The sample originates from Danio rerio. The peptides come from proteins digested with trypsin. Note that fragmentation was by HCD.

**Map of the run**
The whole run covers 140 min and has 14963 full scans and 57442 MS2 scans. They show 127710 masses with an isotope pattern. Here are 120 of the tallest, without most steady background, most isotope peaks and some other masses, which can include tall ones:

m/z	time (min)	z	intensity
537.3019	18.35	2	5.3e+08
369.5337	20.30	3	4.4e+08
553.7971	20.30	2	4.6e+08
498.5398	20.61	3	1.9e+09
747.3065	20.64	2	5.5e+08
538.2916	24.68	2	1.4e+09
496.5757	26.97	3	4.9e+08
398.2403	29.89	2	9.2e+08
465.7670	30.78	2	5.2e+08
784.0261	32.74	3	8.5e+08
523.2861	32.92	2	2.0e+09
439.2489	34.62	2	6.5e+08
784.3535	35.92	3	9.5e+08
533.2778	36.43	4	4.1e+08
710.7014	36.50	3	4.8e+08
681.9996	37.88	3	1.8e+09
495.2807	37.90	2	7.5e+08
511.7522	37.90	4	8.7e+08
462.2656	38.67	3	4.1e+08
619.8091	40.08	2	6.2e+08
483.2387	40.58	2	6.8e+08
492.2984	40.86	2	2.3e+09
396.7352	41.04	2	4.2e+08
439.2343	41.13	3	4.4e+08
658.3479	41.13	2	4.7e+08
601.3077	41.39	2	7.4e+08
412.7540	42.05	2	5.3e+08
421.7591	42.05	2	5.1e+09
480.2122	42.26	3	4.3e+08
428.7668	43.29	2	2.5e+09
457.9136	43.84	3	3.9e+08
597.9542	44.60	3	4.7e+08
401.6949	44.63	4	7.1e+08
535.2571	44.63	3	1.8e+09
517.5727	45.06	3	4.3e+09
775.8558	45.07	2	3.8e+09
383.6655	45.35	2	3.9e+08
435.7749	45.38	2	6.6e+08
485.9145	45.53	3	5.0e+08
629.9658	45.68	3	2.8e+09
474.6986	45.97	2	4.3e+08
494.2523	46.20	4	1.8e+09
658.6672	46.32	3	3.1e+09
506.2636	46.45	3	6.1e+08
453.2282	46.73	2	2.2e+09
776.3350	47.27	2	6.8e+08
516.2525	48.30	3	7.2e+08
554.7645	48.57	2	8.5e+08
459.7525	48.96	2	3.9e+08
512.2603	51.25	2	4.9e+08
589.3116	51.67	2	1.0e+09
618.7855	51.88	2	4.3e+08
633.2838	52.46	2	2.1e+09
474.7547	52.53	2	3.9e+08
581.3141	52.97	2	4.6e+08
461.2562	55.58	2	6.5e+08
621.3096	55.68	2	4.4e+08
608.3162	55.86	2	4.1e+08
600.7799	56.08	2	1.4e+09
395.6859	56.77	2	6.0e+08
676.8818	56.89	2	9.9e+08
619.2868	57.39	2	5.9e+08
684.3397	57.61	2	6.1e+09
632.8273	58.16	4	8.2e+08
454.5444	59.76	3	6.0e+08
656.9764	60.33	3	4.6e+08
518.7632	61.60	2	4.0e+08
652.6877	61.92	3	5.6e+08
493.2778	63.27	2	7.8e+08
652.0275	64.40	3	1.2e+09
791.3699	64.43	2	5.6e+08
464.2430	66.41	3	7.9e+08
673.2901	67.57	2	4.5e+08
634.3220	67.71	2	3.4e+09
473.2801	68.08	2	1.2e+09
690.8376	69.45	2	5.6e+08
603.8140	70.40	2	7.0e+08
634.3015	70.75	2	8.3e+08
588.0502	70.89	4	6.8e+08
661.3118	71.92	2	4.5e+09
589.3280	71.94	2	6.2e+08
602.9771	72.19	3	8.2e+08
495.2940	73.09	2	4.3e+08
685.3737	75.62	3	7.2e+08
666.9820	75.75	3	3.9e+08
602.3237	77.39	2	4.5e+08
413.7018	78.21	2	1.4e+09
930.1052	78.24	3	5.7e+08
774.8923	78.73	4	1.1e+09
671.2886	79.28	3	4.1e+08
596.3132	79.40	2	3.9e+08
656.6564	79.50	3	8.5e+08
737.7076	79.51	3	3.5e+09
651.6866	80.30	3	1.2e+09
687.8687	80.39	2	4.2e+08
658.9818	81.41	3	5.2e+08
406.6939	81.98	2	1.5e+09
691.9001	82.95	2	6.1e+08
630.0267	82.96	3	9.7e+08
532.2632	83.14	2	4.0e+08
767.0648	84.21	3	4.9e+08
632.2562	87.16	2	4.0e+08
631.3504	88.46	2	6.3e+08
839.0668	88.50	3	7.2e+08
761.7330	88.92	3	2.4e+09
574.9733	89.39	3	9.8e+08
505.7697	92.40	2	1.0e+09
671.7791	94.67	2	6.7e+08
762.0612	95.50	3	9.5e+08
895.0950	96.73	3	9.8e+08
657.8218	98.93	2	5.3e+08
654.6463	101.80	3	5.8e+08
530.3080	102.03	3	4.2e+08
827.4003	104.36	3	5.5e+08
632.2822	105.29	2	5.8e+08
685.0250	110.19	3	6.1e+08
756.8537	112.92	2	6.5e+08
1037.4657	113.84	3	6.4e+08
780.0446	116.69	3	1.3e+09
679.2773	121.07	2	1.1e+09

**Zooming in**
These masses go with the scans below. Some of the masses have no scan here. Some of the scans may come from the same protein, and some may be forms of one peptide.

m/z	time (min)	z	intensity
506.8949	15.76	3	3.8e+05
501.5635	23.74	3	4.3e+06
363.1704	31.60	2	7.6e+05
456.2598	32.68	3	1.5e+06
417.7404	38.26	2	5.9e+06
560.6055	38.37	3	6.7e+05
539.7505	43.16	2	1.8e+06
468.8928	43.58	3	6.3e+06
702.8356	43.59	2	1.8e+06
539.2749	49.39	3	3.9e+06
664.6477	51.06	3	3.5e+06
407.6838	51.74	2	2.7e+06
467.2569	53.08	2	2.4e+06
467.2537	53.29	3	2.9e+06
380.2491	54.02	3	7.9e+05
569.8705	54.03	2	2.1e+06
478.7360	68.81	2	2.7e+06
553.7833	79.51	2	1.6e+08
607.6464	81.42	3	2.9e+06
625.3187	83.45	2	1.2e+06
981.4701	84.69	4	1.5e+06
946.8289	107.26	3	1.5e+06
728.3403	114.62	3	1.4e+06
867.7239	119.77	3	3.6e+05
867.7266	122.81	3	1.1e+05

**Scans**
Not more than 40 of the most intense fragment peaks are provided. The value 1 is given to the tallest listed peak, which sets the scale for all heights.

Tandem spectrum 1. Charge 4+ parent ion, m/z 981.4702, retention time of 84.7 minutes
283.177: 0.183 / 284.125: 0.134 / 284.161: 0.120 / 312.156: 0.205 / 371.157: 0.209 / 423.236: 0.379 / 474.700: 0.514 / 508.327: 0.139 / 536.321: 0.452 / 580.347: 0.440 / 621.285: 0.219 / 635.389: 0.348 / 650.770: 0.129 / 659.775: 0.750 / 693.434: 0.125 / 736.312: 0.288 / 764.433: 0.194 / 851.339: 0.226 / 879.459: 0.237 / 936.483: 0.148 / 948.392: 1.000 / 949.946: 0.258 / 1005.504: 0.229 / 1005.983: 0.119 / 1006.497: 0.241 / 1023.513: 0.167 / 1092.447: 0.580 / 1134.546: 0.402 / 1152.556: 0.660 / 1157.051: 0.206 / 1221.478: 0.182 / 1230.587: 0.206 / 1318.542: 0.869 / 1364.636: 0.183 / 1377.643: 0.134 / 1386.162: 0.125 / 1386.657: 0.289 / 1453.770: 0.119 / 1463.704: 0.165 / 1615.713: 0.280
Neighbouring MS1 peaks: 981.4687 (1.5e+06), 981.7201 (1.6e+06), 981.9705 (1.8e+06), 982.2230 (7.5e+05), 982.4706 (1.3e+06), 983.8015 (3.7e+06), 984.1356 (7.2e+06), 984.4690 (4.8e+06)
Call: ATLHIVEDGSEPDVFSNTLGPKPSIPEGSPDDETTDR (high, 99%)
From: Macrophage-capping protein (scinla, A0JMJ1)
Peaks accounted for: 948.392 y8; 1318.542 y12; 659.775 y12 2+; 1152.556 b11; 1092.447 y10; 474.700 y8 2+; 536.321 b5; 1134.546 b11-H2O; 423.236 b4; 635.389 b6; 1386.657 y26 2+ iso1; 736.312 y6; 1615.713 y15; 879.459 b8; 1005.504 b10-H2O; 851.339 y7; 621.285 y5; 371.157 internal-GSEP; 1230.587 y23 2+; 1157.051 y22 2+; 312.156 internal-PDV; 764.433 b7; 283.177 internal-GPK; 1364.636 b13; 1221.478 y11; 1023.513 b10; 1463.704 b14; 936.483 b9; 508.327 a5; 284.125 internal-PEG; 1377.643 y26-NH3 2+; 650.770 y12-H2O 2+; 1386.162 y26 2+; 1005.983 y19 2+

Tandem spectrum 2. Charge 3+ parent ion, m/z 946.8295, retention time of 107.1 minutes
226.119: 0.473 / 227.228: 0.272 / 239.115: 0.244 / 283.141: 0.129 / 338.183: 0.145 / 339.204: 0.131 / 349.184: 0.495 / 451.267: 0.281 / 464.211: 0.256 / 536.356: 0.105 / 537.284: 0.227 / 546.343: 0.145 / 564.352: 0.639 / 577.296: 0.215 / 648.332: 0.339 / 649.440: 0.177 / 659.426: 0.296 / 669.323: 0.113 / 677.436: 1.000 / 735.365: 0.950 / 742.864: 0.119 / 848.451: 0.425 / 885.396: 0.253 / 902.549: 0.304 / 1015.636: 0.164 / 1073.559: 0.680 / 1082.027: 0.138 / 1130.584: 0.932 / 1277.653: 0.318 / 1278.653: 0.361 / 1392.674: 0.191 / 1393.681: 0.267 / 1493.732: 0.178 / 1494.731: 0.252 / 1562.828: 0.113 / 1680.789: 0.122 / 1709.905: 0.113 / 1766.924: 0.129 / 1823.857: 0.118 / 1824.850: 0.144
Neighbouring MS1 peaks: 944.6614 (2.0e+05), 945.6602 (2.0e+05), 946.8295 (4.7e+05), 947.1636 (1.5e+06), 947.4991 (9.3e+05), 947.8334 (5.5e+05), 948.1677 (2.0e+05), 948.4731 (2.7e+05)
Call: HTVLLLPGALGSGETDFGPQLSALDSSR (high, 99%)
From: Biphenyl hydrolase like (bphl, A0A0G2KLD8)
Peaks accounted for: 677.436 b6; 735.365 y7; 1130.584 y11; 1073.559 y10; 564.352 b5; 349.184 y3; 226.119 internal-PQ; 848.451 y8; 1278.653 y12 iso1; 648.332 y6; 1277.653 y12; 902.549 b9; 659.426 b6-H2O; 451.267 b4; 1393.681 y13 iso1; 464.211 y4; 1494.731 y14 iso1; 239.115 b2; 537.284 y10 2+; 577.296 y5; 1392.674 y13; 1493.732 y14; 649.440 a6; 1015.636 b10; 338.183 b3; 546.343 b5-H2O; 1824.850 y18 iso1; 339.204 internal-PQL; 283.141 internal-GPQ; 1823.857 y18; 536.356 a5

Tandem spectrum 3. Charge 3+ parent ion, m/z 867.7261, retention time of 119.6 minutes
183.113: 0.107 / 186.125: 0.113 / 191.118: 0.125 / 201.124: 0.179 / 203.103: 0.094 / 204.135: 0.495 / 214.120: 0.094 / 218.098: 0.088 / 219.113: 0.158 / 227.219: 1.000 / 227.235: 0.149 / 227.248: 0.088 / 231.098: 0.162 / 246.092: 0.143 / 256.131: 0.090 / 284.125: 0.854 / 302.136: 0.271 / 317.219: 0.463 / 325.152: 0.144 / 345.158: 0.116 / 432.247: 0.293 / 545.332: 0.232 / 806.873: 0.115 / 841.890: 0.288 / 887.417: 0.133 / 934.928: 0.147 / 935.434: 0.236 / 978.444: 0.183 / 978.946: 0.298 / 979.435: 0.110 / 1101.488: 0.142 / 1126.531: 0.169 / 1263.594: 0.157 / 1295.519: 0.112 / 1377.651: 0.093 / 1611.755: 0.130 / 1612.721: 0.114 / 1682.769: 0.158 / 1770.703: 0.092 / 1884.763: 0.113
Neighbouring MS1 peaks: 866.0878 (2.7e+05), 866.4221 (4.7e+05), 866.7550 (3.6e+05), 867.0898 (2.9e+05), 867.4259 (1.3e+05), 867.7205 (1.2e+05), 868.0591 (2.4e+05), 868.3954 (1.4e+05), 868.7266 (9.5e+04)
Call: ATEVNMSWASFNHGDC[+45.9877]FILDLGK (fairly high, 90%)
From: Macrophage-capping protein (scinla, A0JMJ1)
Peaks accounted for: 284.125 b3-H2O; 204.135 y2; 317.219 y3; 978.946 y17 2+ iso1; 432.247 y4; 841.890 y15 2+; 302.136 b3; 935.434 y16 2+ iso1; 545.332 y5; 978.444 y17 2+; 1126.531 y10; 231.098 internal-TE; 1682.769 y15; 1263.594 y11; 934.928 y16 2+; 246.092 internal-NM; 345.158 internal-VNM; 186.125 y2-H2O; 214.120 internal-VN; 203.103 internal-TE-CO; 218.098 internal-NM-CO

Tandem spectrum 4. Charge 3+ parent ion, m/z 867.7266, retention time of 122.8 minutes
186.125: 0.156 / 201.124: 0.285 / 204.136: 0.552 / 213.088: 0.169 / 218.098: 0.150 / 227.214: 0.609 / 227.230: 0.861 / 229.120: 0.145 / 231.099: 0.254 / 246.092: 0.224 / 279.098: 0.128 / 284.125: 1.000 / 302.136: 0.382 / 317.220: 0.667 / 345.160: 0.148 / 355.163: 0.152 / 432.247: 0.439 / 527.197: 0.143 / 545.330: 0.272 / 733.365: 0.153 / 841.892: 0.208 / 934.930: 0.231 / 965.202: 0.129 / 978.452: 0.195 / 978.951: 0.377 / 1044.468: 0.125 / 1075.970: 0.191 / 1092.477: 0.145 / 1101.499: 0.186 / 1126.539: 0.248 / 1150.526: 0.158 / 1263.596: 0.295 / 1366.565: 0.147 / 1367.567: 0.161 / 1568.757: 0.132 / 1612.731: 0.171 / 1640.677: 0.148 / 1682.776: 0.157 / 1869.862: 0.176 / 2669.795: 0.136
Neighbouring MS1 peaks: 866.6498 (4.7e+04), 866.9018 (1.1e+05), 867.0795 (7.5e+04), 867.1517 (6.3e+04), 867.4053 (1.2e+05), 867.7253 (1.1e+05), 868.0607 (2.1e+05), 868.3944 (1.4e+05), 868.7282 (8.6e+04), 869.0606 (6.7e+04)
The same precursor as scan 3, but 3 min later. Shared peaks include scan 3's y4, y5, y10, y11, y15, y15 2+, y16 2+ and y17 2+.
Call: ATEVNMSWASFNHGDC[+45.9877]FILDLGK (fairly high, 90%)
From: Macrophage-capping protein (scinla, A0JMJ1)
Peaks accounted for: 284.125 b3-H2O; 317.220 y3; 204.136 y2; 432.247 y4; 302.136 b3; 978.951 y17 2+ iso1; 1263.596 y11; 201.124 internal-EV-CO; 545.330 y5; 231.099 internal-TE; 1126.539 y10; 934.930 y16 2+; 246.092 internal-NM; 841.892 y15 2+; 978.452 y17 2+; 213.088 internal-TE-H2O; 1150.526 y20 2+; 1682.776 y15; 186.125 y2-H2O; 218.098 internal-NM-CO; 345.160 internal-VNM; 229.120 internal-EV; 1092.477 y19-NH3 2+

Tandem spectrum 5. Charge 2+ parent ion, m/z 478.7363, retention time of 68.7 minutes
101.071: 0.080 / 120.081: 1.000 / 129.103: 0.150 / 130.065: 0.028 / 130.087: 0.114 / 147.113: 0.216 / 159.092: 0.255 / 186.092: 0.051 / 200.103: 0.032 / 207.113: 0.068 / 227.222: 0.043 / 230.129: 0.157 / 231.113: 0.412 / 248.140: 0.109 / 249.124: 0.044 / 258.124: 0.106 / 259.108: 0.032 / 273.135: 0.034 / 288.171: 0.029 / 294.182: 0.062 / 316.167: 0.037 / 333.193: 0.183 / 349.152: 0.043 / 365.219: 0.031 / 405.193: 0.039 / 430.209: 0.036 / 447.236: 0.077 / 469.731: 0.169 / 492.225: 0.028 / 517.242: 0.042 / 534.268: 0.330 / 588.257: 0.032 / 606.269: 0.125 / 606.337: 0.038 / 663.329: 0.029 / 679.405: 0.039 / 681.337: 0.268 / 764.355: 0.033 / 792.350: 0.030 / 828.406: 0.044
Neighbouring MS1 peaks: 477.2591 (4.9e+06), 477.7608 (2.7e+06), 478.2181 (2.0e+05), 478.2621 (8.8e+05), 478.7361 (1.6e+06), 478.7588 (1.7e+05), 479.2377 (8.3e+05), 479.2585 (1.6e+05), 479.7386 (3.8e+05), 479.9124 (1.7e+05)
Call: QFFSNWK (high, 99%)
From: Macrophage-capping protein (scinla, A0JMJ1)
Peaks accounted for: 120.081 immonium F; 534.268 y4; 681.337 y5; 159.092 immonium W; 147.113 y1; 333.193 y2; 469.731 prec-H2O 2+; 129.103 y1-H2O; 606.269 b5-H2O; 130.087 y1-NH3; 248.140 a2; 258.124 b2-H2O; 101.071 a1; 447.236 y3; 828.406 y6; 349.152 internal-FSN; 517.242 y4-NH3; 405.193 b3-H2O; 316.167 y2-NH3; 430.209 y3-NH3; 259.108 b2-NH3; 792.350 b6-H2O; 663.329 y5-H2O; 492.225 b4-H2O

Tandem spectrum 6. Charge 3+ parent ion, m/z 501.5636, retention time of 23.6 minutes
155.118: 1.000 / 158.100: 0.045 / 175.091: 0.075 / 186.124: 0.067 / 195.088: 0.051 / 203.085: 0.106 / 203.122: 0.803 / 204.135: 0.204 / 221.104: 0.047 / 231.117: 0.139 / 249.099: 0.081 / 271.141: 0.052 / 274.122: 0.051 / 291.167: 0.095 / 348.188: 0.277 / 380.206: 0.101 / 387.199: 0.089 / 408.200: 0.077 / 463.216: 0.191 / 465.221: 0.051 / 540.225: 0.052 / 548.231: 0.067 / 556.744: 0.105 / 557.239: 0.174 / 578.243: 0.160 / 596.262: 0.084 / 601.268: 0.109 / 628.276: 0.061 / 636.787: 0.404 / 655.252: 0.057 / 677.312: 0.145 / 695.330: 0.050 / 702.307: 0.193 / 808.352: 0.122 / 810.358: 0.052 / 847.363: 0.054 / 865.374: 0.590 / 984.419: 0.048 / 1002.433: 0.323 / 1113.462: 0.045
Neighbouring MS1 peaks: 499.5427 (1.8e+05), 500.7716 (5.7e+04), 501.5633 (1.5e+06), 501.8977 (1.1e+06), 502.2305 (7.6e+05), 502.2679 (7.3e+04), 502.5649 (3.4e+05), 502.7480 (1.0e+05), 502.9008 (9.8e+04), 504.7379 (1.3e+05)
Call: VMAAQHGMVDDGSGK (high, 99%)
From: Macrophage-capping protein (scinla, A0JMJ1)
Peaks accounted for: 203.122 a2; 865.374 y9; 636.787 y13 2+; 1002.433 y10; 348.188 y4; 204.135 y2; 702.307 y14 2+; 463.216 y5; 557.239 y11-NH3 2+; 578.243 y6; 677.312 y7; 231.117 b2; 808.352 y8; 601.268 y12 2+; 203.085 internal-MA; 556.744 y11-H2O 2+; 291.167 y3; 408.200 internal-AAQH; 175.091 internal-MA-CO; 186.124 y2-H2O; 628.276 y13-NH3 2+; 847.363 y9-H2O; 271.141 internal-AAQ; 274.122 internal-MAA; 195.088 internal-HG; 695.330 b7; 984.419 y10-H2O; 1113.462 y11-NH3

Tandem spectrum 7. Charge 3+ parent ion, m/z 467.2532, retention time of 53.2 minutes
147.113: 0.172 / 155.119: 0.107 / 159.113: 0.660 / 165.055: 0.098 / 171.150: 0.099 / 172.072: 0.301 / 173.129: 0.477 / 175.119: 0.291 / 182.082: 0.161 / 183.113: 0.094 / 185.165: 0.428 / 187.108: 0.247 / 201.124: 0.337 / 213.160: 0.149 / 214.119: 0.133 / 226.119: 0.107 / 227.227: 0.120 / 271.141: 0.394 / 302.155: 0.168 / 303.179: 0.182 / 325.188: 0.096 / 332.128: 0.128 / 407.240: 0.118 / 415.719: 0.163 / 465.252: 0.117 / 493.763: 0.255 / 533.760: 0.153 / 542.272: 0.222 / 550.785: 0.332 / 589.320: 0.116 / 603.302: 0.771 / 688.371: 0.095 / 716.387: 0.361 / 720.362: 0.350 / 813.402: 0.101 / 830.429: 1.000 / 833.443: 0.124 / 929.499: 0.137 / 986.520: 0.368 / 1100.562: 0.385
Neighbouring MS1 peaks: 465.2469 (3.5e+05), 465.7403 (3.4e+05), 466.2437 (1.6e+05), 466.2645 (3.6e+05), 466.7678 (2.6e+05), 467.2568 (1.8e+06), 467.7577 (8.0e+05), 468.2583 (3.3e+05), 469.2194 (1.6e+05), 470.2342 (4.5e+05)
Call: LSVNGVNLHYQR (high, 99%)
From: Biphenyl hydrolase like (bphl, A0A0G2KLD8)
Peaks accounted for: 830.429 y6; 603.302 y4; 159.113 internal-SV-CO; 173.129 a2; 271.141 internal-VNG; 1100.562 y9; 986.520 y8; 716.387 y5; 201.124 b2; 550.785 y9 2+; 172.072 internal-NG; 175.119 y1; 493.763 y8 2+; 187.108 internal-SV; 542.272 y9-NH3 2+; 303.179 y2; 302.155 y4 2+; 415.719 y6 2+; 929.499 y7; 214.119 internal-VN; 465.252 y7 2+; 813.402 y6-NH3; 183.113 b2-H2O

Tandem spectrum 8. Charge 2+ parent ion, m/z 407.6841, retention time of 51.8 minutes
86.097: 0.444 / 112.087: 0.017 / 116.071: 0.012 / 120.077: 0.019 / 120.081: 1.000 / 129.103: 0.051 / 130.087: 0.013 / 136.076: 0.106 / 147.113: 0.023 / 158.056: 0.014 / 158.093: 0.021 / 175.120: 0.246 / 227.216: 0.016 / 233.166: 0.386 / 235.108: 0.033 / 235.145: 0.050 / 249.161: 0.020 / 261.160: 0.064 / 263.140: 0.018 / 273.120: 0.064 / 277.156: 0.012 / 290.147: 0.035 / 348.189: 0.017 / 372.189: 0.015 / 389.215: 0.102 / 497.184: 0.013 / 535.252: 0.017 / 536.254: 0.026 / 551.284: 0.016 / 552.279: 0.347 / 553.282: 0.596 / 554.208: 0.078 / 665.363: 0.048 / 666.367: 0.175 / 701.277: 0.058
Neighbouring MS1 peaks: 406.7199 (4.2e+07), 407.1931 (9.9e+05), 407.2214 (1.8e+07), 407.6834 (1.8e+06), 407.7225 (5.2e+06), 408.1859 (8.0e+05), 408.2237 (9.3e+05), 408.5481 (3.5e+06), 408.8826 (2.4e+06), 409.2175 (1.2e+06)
Call: LFGC[+45.9877]SNK (fairly high, 90%)
From: Macrophage-capping protein (scinla, A0JMJ1)
Peaks accounted for: 120.081 immonium F; 86.097 immonium L/I; 233.166 a2; 554.208 b5; 261.160 b2; 701.277 y6; 129.103 y1-H2O; 147.113 y1; 348.189 y3; 130.087 y1-NH3; 497.184 y4

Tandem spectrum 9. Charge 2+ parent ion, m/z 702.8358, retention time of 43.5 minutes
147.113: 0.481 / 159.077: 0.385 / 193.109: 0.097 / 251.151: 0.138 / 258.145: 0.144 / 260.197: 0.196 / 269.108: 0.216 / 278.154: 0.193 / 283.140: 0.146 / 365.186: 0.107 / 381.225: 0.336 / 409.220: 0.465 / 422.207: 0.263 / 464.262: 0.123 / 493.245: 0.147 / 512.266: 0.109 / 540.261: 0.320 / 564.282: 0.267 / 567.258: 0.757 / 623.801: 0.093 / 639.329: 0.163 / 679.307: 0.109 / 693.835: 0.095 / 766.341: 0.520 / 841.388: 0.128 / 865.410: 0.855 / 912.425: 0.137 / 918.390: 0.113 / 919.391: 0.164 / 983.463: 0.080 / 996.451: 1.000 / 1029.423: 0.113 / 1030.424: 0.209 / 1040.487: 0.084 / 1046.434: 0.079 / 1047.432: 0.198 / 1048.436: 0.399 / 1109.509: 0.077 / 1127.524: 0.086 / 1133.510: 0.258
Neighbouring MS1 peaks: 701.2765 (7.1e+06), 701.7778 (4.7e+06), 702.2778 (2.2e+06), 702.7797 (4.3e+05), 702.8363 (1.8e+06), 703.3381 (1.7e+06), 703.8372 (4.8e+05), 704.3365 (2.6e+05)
Call: ASLHMVSDAAGSMK (high, 99%)
From: Macrophage-capping protein (scinla, A0JMJ1)
Peaks accounted for: 996.451 y10; 865.410 y9; 567.258 y11 2+; 766.341 y8; 147.113 y1; 409.220 b4; 159.077 b2; 381.225 a4; 540.261 b5; 564.282 y6; 422.207 y4; 1133.510 y11; 269.108 internal-HM; 278.154 y2; 639.329 b6; 493.245 y5; 251.151 internal-LH; 912.425 b9; 841.388 b8; 512.266 a5; 679.307 y7; 365.186 y3; 693.835 prec-H2O 2+; 623.801 y12 2+; 1127.524 b12; 1040.487 b11; 983.463 b10; 1109.509 b12-H2O

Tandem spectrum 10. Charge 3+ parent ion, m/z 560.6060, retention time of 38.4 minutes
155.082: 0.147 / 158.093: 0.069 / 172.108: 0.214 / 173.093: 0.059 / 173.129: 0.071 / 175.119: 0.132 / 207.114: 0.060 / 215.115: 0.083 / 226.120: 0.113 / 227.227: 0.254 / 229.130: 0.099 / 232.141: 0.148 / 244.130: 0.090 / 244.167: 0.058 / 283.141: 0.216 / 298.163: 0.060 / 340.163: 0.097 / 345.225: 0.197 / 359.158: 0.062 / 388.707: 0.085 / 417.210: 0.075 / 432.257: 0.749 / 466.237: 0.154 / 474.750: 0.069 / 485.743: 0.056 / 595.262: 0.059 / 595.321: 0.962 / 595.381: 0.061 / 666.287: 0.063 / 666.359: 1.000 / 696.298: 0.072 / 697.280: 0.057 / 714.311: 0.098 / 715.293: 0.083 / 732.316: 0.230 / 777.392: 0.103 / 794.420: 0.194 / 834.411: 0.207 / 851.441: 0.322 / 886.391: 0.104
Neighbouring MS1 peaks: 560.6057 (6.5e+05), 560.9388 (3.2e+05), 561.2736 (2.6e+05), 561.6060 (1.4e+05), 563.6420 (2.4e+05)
Call: DKDQSTGPGQAYSIGR (high, 99%)
From: Macrophage-capping protein (scinla, A0JMJ1)
Peaks accounted for: 666.359 y6; 595.321 y5; 432.257 y4; 851.441 y8; 732.316 b7; 283.141 internal-PGQ; 834.411 y8-NH3; 345.225 y3; 794.420 y7; 466.237 y9-NH3 2+; 232.141 y2; 155.082 internal-GP; 175.119 y1; 226.120 b2-H2O; 886.391 b9; 777.392 y7-NH3; 714.311 b7-H2O; 340.163 internal-GPGQ; 244.130 b2; 388.707 y7-H2O 2+; 715.293 b7-NH3; 215.115 y2-NH3; 158.093 y1-NH3; 474.750 y9 2+; 359.158 b3; 298.163 y5 2+

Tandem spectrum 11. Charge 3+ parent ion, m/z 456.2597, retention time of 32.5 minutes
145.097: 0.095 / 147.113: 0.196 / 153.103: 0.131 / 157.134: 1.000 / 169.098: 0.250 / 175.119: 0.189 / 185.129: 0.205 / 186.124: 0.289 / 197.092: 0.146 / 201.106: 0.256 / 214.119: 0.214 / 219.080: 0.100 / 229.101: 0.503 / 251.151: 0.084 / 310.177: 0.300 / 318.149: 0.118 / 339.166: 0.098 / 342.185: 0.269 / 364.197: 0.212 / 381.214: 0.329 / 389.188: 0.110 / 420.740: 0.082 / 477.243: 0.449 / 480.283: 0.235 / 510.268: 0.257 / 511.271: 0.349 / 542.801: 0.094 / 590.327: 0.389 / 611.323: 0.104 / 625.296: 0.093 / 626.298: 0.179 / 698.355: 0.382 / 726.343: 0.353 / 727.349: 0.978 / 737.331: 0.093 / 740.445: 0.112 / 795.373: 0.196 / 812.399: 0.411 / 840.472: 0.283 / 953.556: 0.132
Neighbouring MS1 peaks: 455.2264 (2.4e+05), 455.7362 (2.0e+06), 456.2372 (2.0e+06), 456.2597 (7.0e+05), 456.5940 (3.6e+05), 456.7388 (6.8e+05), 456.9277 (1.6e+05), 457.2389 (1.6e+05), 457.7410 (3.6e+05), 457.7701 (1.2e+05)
Call: GKPMIIHLGGTSR (high, 99%)
From: Macrophage-capping protein (scinla, A0JMJ1)
Peaks accounted for: 477.243 y5; 590.327 y6; 186.124 b2; 840.472 y8; 342.185 internal-PMI; 169.098 b2-NH3; 364.197 y7 2+; 175.119 y1; 953.556 y9; 542.801 y10 2+; 420.740 y8 2+

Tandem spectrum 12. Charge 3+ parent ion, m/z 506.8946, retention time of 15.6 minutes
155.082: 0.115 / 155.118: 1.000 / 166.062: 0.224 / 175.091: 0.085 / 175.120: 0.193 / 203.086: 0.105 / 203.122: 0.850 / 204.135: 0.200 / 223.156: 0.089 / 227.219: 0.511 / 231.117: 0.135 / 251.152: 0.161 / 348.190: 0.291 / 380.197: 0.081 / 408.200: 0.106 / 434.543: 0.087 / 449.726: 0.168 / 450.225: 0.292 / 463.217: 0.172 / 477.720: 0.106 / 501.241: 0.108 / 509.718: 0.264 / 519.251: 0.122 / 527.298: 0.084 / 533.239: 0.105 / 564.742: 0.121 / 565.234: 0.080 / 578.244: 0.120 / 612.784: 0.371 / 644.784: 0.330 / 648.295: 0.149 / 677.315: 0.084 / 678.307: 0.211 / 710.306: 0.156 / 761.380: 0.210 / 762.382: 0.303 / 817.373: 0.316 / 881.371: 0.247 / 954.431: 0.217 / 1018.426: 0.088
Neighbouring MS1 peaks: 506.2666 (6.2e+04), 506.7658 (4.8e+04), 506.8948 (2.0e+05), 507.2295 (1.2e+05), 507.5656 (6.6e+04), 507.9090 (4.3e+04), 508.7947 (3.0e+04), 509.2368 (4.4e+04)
Relative to scan 6, this peptide measures about 15.99 Da heavier. The peaks in common include that scan's b2, y2, y4, y5, y6 and y7. Shifted by that mass, divided by the ion's charge: that scan's y9 to 881.371, y10 to 1018.426, y13 2+ to 644.784, y14 2+ to 710.306.
Call: VMAAQHGM(+15.99)VDDGSGK (high, 99%)
From: Macrophage-capping protein (scinla, A0JMJ1)
Peaks accounted for: 203.122 a2; 612.784 y13-CH4SO 2+; 644.784 y13 2+; 817.373 y9-CH4SO; 348.190 y4; 509.718 y10 2+; 881.371 y9; 954.431 y10-CH4SO; 678.307 b7-NH3; 204.135 y2; 463.217 y5; 710.306 y14 2+; 231.117 b2; 564.742 y11-H2O 2+; 578.244 y6; 408.200 internal-AAQH; 477.720 y10-CH4SO 2+; 1018.426 y10; 677.315 y7; 565.234 y11-NH3 2+

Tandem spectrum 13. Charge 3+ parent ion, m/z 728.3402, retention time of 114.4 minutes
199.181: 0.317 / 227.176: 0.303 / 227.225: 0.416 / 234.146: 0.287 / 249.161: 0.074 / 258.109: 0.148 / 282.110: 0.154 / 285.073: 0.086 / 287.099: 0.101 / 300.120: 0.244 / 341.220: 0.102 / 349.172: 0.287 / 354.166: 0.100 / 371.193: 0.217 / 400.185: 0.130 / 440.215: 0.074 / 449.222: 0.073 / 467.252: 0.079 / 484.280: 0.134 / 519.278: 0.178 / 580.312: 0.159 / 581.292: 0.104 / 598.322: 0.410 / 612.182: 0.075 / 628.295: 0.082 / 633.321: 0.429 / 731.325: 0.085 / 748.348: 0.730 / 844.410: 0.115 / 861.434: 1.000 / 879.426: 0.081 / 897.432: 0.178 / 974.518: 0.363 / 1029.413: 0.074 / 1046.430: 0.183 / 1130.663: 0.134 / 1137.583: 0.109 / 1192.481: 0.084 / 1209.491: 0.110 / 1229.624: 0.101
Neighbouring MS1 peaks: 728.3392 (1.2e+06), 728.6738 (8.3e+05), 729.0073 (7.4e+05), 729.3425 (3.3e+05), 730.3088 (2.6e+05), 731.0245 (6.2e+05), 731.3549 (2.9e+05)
Call: QELLNPSDC[+45.9877]YILDNGLDSK (fairly high, 90%)
From: Macrophage-capping protein (scinla, A0JMJ1)
Peaks accounted for: 861.434 y8; 748.348 y7; 633.321 y6; 598.322 b5; 974.518 y9; 199.181 internal-LL-CO; 227.176 internal-LL; 234.146 y2; 349.172 y3; 300.120 internal-PSD; 371.193 b3; 1046.430 b9; 519.278 y5; 897.432 b8; 580.312 b5-H2O; 282.110 internal-PSD-H2O; 258.109 b2; 484.280 b4; 400.185 internal-LDNG; 844.410 y8-NH3; 1209.491 b10; 1137.583 y10; 581.292 b5-NH3; 341.220 internal-LLN; 287.099 internal-DNG; 354.166 b3-NH3; 731.325 y7-NH3; 879.426 b8-H2O; 467.252 b4-NH3; 612.182 internal-PSDC[+45.9877]Y; 1029.413 b9-NH3

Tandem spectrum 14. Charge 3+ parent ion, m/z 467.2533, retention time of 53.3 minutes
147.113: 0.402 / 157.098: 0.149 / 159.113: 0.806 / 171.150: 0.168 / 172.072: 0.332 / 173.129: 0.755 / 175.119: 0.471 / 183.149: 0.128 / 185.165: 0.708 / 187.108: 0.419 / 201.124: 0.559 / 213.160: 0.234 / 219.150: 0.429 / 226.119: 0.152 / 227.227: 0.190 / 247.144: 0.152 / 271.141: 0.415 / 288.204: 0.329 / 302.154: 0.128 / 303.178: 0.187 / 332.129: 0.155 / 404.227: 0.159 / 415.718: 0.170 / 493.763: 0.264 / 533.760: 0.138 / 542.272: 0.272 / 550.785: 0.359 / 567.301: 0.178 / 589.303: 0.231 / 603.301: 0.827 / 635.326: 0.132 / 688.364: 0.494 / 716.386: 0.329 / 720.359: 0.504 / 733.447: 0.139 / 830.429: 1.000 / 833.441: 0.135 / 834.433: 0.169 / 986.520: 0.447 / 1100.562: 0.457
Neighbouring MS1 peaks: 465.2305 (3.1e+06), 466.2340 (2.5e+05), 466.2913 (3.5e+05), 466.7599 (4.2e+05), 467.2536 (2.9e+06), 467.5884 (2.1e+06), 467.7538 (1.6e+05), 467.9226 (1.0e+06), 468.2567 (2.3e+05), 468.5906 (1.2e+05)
The same precursor as scan 7 and at about the same time. Shared peaks include that scan's y4 2+, y5, y6, y6 2+, y8, y8 2+, y9 and y9 2+.
Call: LSVNGVNLHYQR (high, 99%)
From: Biphenyl hydrolase like (bphl, A0A0G2KLD8)
Peaks accounted for: 830.429 y6; 603.301 y4; 159.113 internal-SV-CO; 173.129 a2; 201.124 b2; 175.119 y1; 1100.562 y9; 986.520 y8; 187.108 internal-SV; 271.141 internal-VNG; 550.785 y9 2+; 172.072 internal-NG; 716.386 y5; 542.272 y9-NH3 2+; 493.763 y8 2+; 303.178 y2; 415.718 y6 2+; 157.098 internal-GV; 635.326 y11-NH3 2+; 302.154 y4 2+

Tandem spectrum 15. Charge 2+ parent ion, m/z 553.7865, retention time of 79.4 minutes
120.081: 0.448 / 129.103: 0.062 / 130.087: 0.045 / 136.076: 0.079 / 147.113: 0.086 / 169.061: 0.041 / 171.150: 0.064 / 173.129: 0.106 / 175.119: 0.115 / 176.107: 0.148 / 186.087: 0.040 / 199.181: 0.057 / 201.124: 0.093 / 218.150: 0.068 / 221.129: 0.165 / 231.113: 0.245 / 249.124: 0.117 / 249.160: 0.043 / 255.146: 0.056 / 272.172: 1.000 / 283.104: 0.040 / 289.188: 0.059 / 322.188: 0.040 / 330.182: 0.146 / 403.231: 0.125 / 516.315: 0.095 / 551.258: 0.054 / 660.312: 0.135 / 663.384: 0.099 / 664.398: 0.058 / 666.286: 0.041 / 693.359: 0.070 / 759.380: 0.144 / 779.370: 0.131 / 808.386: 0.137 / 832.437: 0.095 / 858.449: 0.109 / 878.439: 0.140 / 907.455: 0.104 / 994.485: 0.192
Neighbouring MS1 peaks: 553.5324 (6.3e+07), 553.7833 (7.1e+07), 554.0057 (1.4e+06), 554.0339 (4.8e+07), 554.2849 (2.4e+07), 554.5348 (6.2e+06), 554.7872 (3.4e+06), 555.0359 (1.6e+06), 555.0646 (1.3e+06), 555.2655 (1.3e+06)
Call: FTVVSWDPR (high, 99%)
From: Biphenyl hydrolase like (bphl, A0A0G2KLD8)
Peaks accounted for: 272.172 y2; 120.081 immonium F; 231.113 b2-H2O; 221.129 a2; 330.182 b3-H2O; 759.380 y6; 660.312 y5; 249.124 b2; 175.119 y1; 858.449 y7; 173.129 internal-TV-CO; 201.124 internal-TV; 255.146 y2-NH3
Probable second peptide in the scan: LGEHNIDVLEGNEQFINAAK (4+), giving 147.113 y1; 218.150 y2; 289.188 y3; 403.231 y4; 516.315 y5; 551.258 b5; 663.384 y6; 779.370 b7; 878.439 b8

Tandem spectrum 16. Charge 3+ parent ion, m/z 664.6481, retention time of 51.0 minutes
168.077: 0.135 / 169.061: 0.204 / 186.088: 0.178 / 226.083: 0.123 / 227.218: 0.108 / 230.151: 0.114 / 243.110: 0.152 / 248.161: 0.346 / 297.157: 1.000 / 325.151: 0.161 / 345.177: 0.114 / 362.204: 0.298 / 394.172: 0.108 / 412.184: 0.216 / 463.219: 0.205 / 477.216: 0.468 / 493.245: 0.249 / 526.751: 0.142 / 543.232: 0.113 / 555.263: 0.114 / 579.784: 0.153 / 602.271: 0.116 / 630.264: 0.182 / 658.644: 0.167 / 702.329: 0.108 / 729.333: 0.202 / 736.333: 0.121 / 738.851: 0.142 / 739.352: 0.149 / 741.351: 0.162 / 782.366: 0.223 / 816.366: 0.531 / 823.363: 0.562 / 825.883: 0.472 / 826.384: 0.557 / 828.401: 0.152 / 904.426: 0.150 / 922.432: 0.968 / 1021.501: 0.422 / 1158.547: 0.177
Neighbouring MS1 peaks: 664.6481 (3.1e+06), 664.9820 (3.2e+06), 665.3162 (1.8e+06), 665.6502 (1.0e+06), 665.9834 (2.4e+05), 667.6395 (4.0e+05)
Call: QGGVSSGFNHVVSNEMNTK (high, 99%)
From: Macrophage-capping protein (scinla, A0JMJ1)
Peaks accounted for: 922.432 y8; 823.363 y7; 826.384 y15 2+ iso1; 816.366 b9-H2O; 825.883 y15 2+; 477.216 b10-H2O 2+; 1021.501 y9; 248.161 y2; 362.204 y3; 493.245 y4; 782.366 y14 2+; 412.184 y7 2+; 169.061 b2-NH3; 186.088 b2; 658.644 prec-H2O 3+; 741.351 b15-H2O 2+; 325.151 b4-NH3; 579.784 y10 2+; 243.110 b3; 904.426 y8-H2O; 739.352 y13 2+ iso1; 526.751 b11-H2O 2+; 738.851 y13 2+; 168.077 b2-H2O; 226.083 b3-NH3; 736.333 y6; 345.177 y3-NH3; 230.151 y2-H2O

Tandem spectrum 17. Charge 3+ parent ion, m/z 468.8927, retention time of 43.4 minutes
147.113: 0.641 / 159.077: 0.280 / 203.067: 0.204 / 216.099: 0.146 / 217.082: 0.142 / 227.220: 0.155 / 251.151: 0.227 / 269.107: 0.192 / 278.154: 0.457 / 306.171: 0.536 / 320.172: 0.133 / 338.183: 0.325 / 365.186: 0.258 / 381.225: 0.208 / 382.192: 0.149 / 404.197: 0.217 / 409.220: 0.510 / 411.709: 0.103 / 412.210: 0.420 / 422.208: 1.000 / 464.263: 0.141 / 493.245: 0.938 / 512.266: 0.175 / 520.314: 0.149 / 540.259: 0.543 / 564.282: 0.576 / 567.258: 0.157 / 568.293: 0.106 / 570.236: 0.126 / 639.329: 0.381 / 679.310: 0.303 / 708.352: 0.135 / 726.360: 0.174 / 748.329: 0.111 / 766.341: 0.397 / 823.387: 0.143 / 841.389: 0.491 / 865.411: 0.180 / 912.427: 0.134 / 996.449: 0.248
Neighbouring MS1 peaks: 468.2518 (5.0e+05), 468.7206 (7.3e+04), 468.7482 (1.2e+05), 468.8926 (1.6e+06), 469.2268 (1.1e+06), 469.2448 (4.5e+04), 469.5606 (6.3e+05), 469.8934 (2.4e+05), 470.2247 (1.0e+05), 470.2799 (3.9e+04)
The same neutral mass as scan 9, in a different charge state and at about the same time. Recurring here: scan 9's y4, y5, y6, y7, y8, y9, y10 and y11 2+.
Call: ASLHMVSDAAGSMK (high, 99%)
From: Macrophage-capping protein (scinla, A0JMJ1)
Peaks accounted for: 422.208 y4; 493.245 y5; 147.113 y1; 564.282 y6; 540.259 b5; 409.220 b4; 841.389 b8; 278.154 y2; 766.341 y8; 639.329 b6; 338.183 internal-SLH; 679.310 y7; 159.077 b2; 365.186 y3; 996.449 y10; 251.151 internal-LH; 404.197 y4-H2O; 381.225 a4; 203.067 internal-SD; 269.107 internal-HM; 865.411 y9; 512.266 a5; 726.360 b7; 567.258 y11 2+; 382.192 internal-LHM; 216.099 internal-AGS; 708.352 b7-H2O; 912.427 b9; 320.172 b6 2+; 748.329 y8-H2O

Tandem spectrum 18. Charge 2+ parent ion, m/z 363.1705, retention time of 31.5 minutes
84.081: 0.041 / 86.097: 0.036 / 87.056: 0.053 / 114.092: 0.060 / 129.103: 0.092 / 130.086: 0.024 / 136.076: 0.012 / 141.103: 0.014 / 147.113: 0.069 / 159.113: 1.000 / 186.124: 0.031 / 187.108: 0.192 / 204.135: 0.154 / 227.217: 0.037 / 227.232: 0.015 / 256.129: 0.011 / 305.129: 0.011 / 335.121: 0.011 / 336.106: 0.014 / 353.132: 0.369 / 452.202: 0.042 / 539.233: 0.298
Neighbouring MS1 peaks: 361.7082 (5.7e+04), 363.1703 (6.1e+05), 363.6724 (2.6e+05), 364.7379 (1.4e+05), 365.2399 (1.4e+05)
Call: SVSVC[+45.9877]GK (fairly high, 90%)
From: Biphenyl hydrolase like (bphl, A0A0G2KLD8)
Peaks accounted for: 159.113 a2; 353.132 y3; 539.233 y5; 187.108 b2; 204.135 y2; 129.103 y1-H2O; 147.113 y1; 452.202 y4; 84.081 immonium K-NH3; 186.124 y2-H2O; 130.086 y1-NH3; 336.106 y3-NH3; 335.121 y3-H2O; 256.129 b3-H2O

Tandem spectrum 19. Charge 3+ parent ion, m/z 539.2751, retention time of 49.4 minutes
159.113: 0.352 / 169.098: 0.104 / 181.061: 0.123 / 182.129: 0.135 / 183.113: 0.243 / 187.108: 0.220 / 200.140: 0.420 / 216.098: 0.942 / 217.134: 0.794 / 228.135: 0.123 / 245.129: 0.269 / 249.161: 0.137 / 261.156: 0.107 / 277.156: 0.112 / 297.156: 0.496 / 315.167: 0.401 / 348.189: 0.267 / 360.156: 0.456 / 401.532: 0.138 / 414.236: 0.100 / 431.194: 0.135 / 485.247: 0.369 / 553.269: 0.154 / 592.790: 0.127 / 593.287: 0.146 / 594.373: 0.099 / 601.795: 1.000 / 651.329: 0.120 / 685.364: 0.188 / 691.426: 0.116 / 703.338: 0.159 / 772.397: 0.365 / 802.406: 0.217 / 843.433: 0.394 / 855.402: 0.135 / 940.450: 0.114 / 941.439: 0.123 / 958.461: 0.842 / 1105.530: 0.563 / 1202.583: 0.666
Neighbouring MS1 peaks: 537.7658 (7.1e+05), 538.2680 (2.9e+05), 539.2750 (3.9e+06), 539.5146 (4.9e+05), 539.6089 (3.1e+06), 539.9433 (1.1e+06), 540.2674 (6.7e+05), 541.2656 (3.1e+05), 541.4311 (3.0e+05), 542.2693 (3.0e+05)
Call: VSQVPFDASSLHSNK (high, 99%)
From: Macrophage-capping protein (scinla, A0JMJ1)
Peaks accounted for: 601.795 y11 2+; 216.098 internal-SQ; 958.461 y9; 217.134 internal-PF-CO; 1202.583 y11; 1105.530 y10; 297.156 b3-H2O; 360.156 internal-PFD; 200.140 internal-QV-CO; 315.167 b3; 843.433 y8; 485.247 y4; 772.397 y7; 159.113 a2; 245.129 internal-PF; 348.189 y3; 187.108 b2; 685.364 y6; 553.269 y10 2+; 593.287 y11-NH3 2+; 431.194 internal-PFDA; 592.790 y11-H2O 2+; 228.135 internal-QV; 941.439 y9-NH3; 651.329 y12 2+; 940.450 y9-H2O; 261.156 y2; 169.098 b2-H2O; 414.236 b4

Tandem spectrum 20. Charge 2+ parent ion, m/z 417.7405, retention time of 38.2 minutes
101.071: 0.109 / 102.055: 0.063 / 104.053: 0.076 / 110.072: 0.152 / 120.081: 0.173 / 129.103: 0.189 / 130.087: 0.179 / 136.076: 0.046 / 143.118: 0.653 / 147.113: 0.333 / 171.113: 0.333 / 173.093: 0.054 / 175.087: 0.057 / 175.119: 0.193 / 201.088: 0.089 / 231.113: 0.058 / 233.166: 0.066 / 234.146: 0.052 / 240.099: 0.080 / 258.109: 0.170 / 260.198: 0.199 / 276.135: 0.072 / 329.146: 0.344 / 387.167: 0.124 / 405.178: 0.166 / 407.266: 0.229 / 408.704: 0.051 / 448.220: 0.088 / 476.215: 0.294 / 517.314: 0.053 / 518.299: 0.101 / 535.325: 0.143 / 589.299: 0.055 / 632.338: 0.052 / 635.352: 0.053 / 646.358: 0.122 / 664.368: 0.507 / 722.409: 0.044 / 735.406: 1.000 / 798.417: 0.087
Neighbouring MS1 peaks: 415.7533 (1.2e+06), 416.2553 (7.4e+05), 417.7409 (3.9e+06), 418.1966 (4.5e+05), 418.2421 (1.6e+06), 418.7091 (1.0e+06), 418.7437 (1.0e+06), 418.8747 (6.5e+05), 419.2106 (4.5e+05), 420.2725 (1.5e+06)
Call: VAEQFIK (high, 99%)
From: Macrophage-capping protein (scinla, A0JMJ1)
Peaks accounted for: 735.406 y6; 143.118 a2; 664.368 y5; 329.146 internal-AEQ; 147.113 y1; 171.113 b2; 476.215 internal-AEQF; 407.266 y3; 260.198 y2; 129.103 y1-H2O; 130.087 y1-NH3; 120.081 immonium F; 258.109 internal-EQ; 405.178 internal-EQF; 535.325 y4; 387.167 internal-EQF-H2O; 646.358 y5-H2O; 101.071 immonium Q; 518.299 y4-NH3; 201.088 internal-AE; 240.099 internal-EQ-H2O; 276.135 internal-QF; 102.055 immonium E; 173.093 internal-AE-CO; 517.314 y4-H2O

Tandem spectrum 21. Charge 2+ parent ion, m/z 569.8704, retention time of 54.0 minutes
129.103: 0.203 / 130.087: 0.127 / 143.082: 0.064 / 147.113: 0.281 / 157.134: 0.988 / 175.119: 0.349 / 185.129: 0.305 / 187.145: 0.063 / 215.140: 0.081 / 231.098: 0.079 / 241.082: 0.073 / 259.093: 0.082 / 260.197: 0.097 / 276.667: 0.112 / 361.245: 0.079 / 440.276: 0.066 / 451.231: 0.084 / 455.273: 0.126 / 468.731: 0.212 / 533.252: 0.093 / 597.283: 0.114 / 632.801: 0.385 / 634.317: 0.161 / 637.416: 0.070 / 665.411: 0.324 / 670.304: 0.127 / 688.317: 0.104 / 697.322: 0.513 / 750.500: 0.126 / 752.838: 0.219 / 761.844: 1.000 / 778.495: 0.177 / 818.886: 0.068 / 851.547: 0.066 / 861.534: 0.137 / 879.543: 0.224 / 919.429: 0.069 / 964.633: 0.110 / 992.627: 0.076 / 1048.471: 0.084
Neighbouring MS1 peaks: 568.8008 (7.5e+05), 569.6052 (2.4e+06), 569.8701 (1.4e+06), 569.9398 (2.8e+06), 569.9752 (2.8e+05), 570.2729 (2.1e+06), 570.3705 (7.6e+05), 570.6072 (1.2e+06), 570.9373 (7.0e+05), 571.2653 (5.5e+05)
Call: RQGIPIITIK (high, 99%)
From: Macrophage-capping protein (scinla, A0JMJ1)
Peaks accounted for: 665.411 b6; 147.113 y1; 879.543 b8; 129.103 y1-H2O; 778.495 b7; 861.534 b8-H2O; 130.087 y1-NH3; 455.273 b4; 750.500 a7; 276.667 b5 2+; 964.633 a9; 260.197 y2; 361.245 y3; 992.627 b9; 637.416 a6; 851.547 a8; 440.276 b8 2+

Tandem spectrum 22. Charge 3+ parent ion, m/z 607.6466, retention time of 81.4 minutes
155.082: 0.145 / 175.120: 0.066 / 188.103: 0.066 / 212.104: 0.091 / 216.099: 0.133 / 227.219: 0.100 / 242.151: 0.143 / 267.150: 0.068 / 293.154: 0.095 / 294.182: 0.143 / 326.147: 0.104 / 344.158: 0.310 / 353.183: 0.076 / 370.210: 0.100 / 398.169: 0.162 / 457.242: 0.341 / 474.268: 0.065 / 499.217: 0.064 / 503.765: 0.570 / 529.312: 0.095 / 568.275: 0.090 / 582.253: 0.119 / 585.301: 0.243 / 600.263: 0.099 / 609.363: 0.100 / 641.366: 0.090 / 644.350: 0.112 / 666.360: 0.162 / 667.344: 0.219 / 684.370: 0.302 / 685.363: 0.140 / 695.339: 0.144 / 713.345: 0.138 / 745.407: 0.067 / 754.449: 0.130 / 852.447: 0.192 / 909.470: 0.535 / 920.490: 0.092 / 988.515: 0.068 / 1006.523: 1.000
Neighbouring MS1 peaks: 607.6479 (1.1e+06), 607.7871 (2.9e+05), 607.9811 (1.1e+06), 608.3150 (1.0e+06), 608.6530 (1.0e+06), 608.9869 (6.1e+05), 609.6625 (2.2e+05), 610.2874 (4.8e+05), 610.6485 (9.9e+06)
Call: NTQIQVMPGGGETTLFK (high, 99%)
From: Macrophage-capping protein (scinla, A0JMJ1)
Peaks accounted for: 1006.523 y10; 503.765 y10 2+; 909.470 y9; 457.242 b4; 344.158 b3; 684.370 b6; 585.301 b5; 667.344 b6-NH3; 852.447 y8; 398.169 internal-PGGGE; 666.360 b6-H2O; 155.082 internal-PG; 294.182 y2; 242.151 internal-QI; 216.099 b2; 326.147 b3-H2O; 370.210 internal-QIQ; 609.363 y5; 212.104 internal-PGG; 568.275 b5-NH3; 988.515 y10-H2O; 188.103 a2; 499.217 internal-PGGGET

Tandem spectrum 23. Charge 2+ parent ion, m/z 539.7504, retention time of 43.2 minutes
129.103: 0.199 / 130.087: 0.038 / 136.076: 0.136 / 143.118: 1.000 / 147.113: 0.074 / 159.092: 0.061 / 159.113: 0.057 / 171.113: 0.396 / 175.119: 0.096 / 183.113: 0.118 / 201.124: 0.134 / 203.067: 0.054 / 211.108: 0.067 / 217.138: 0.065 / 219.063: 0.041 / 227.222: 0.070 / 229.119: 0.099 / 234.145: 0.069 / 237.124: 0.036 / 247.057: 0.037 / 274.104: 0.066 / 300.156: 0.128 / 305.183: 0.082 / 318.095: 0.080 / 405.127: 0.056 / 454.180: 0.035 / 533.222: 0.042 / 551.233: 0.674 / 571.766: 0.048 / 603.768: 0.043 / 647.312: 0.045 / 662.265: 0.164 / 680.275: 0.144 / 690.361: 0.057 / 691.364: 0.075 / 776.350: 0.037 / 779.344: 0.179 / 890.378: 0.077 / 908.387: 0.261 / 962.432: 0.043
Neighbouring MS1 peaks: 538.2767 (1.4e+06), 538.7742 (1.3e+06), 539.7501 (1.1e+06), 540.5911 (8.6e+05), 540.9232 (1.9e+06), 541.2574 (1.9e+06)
Call: AVEVEPC[+45.9877]ASK (fairly high, 90%)
From: Macrophage-capping protein (scinla, A0JMJ1)
Peaks accounted for: 143.118 a2; 551.233 y5; 171.113 b2; 908.387 y8; 129.103 y1-H2O; 779.344 y7; 662.265 y6-H2O; 680.275 y6; 201.124 internal-VE-CO; 300.156 b3; 229.119 internal-VE; 305.183 y3; 318.095 internal-PC[+45.9877]A; 890.378 y8-H2O; 147.113 y1; 234.145 y2; 211.108 internal-VE-H2O; 405.127 internal-PC[+45.9877]AS; 533.222 y5-H2O; 219.063 internal-PC[+45.9877]-CO; 130.087 y1-NH3; 247.057 internal-PC[+45.9877]; 454.180 y4

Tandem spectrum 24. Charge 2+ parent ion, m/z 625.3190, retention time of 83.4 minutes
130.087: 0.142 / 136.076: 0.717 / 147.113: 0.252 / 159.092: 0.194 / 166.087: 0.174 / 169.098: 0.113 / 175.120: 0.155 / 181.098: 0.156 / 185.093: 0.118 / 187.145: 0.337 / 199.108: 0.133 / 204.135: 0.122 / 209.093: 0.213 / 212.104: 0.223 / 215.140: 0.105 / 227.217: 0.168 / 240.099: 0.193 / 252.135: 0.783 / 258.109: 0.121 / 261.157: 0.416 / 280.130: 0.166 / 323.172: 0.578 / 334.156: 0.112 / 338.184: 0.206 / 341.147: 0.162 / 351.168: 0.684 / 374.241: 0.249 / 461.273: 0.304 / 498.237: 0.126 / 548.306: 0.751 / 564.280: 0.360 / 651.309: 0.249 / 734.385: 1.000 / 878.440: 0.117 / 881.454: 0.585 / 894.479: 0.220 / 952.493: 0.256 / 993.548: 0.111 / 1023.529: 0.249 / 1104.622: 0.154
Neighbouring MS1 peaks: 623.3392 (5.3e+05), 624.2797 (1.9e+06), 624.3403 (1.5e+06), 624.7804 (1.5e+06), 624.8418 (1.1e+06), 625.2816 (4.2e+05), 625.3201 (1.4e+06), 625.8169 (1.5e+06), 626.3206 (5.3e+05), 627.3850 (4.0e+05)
Call: EPAAFWSSLGGK (fairly high, 90%)
From: Macrophage-capping protein (scinla, A0JMJ1)
Peaks accounted for: 734.385 y7; 548.306 y6; 351.168 b4-H2O; 881.454 y8; 261.157 y3; 461.273 y5; 952.493 y9; 147.113 y1; 1023.529 y10; 374.241 y4; 209.093 b2-H2O; 159.092 immonium W; 280.130 b3-H2O; 130.087 y1-NH3; 199.108 a2; 498.237 b5-H2O; 204.135 y2; 169.098 internal-PA; 334.156 internal-FW

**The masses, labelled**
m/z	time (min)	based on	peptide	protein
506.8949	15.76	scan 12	VMAAQHGM(+15.99)VDDGSGK	scinla
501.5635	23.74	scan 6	VMAAQHGMVDDGSGK	scinla
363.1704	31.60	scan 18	SVSVC[+45.9877]GK	bphl
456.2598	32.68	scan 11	GKPMIIHLGGTSR	scinla
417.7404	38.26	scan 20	VAEQFIK	scinla
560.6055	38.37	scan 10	DKDQSTGPGQAYSIGR	scinla
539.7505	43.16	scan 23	AVEVEPC[+45.9877]ASK	scinla
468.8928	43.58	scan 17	ASLHMVSDAAGSMK	scinla
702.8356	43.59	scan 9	ASLHMVSDAAGSMK	scinla
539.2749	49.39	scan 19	VSQVPFDASSLHSNK	scinla
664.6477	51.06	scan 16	QGGVSSGFNHVVSNEMNTK	scinla
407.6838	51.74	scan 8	LFGC[+45.9877]SNK	scinla
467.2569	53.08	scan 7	LSVNGVNLHYQR	bphl
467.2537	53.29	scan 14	LSVNGVNLHYQR	bphl
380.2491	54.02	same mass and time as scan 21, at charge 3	RQGIPIITIK	scinla
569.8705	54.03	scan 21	RQGIPIITIK	scinla
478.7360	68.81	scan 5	QFFSNWK	scinla
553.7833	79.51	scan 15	FTVVSWDPR	bphl
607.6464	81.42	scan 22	NTQIQVMPGGGETTLFK	scinla
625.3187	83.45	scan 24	EPAAFWSSLGGK	scinla
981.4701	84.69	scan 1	ATLHIVEDGSEPDVFSNTLGPKPSIPEGSPDDETTDR	scinla
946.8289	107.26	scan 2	HTVLLLPGALGSGETDFGPQLSALDSSR	bphl
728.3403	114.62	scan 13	QELLNPSDC[+45.9877]YILDNGLDSK	scinla
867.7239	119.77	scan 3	ATEVNMSWASFNHGDC[+45.9877]FILDLGK	scinla
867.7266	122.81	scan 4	ATEVNMSWASFNHGDC[+45.9877]FILDLGK	scinla

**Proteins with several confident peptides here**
- Scans 1, 3, 4, 5, 6, 8, 9, 10, 11, 12, 13, 16, 17, 19, 20, 21, 22, 23 and 24: 16 peptides of Macrophage-capping protein (scinla, A0JMJ1). These scans cover residues 113-131, 144-166, 200-236, 242-255, 267-285, 305-311, 318-357, 361-390, 485-497, 522-531, 581-592, 610-616 and 679-688 of its 720 residues.
- Scans 2, 7, 14, 15 and 18: 4 peptides of Biphenyl hydrolase like (bphl, A0A0G2KLD8). These scans cover residues 22-40 and 46-82 of its 277 residues.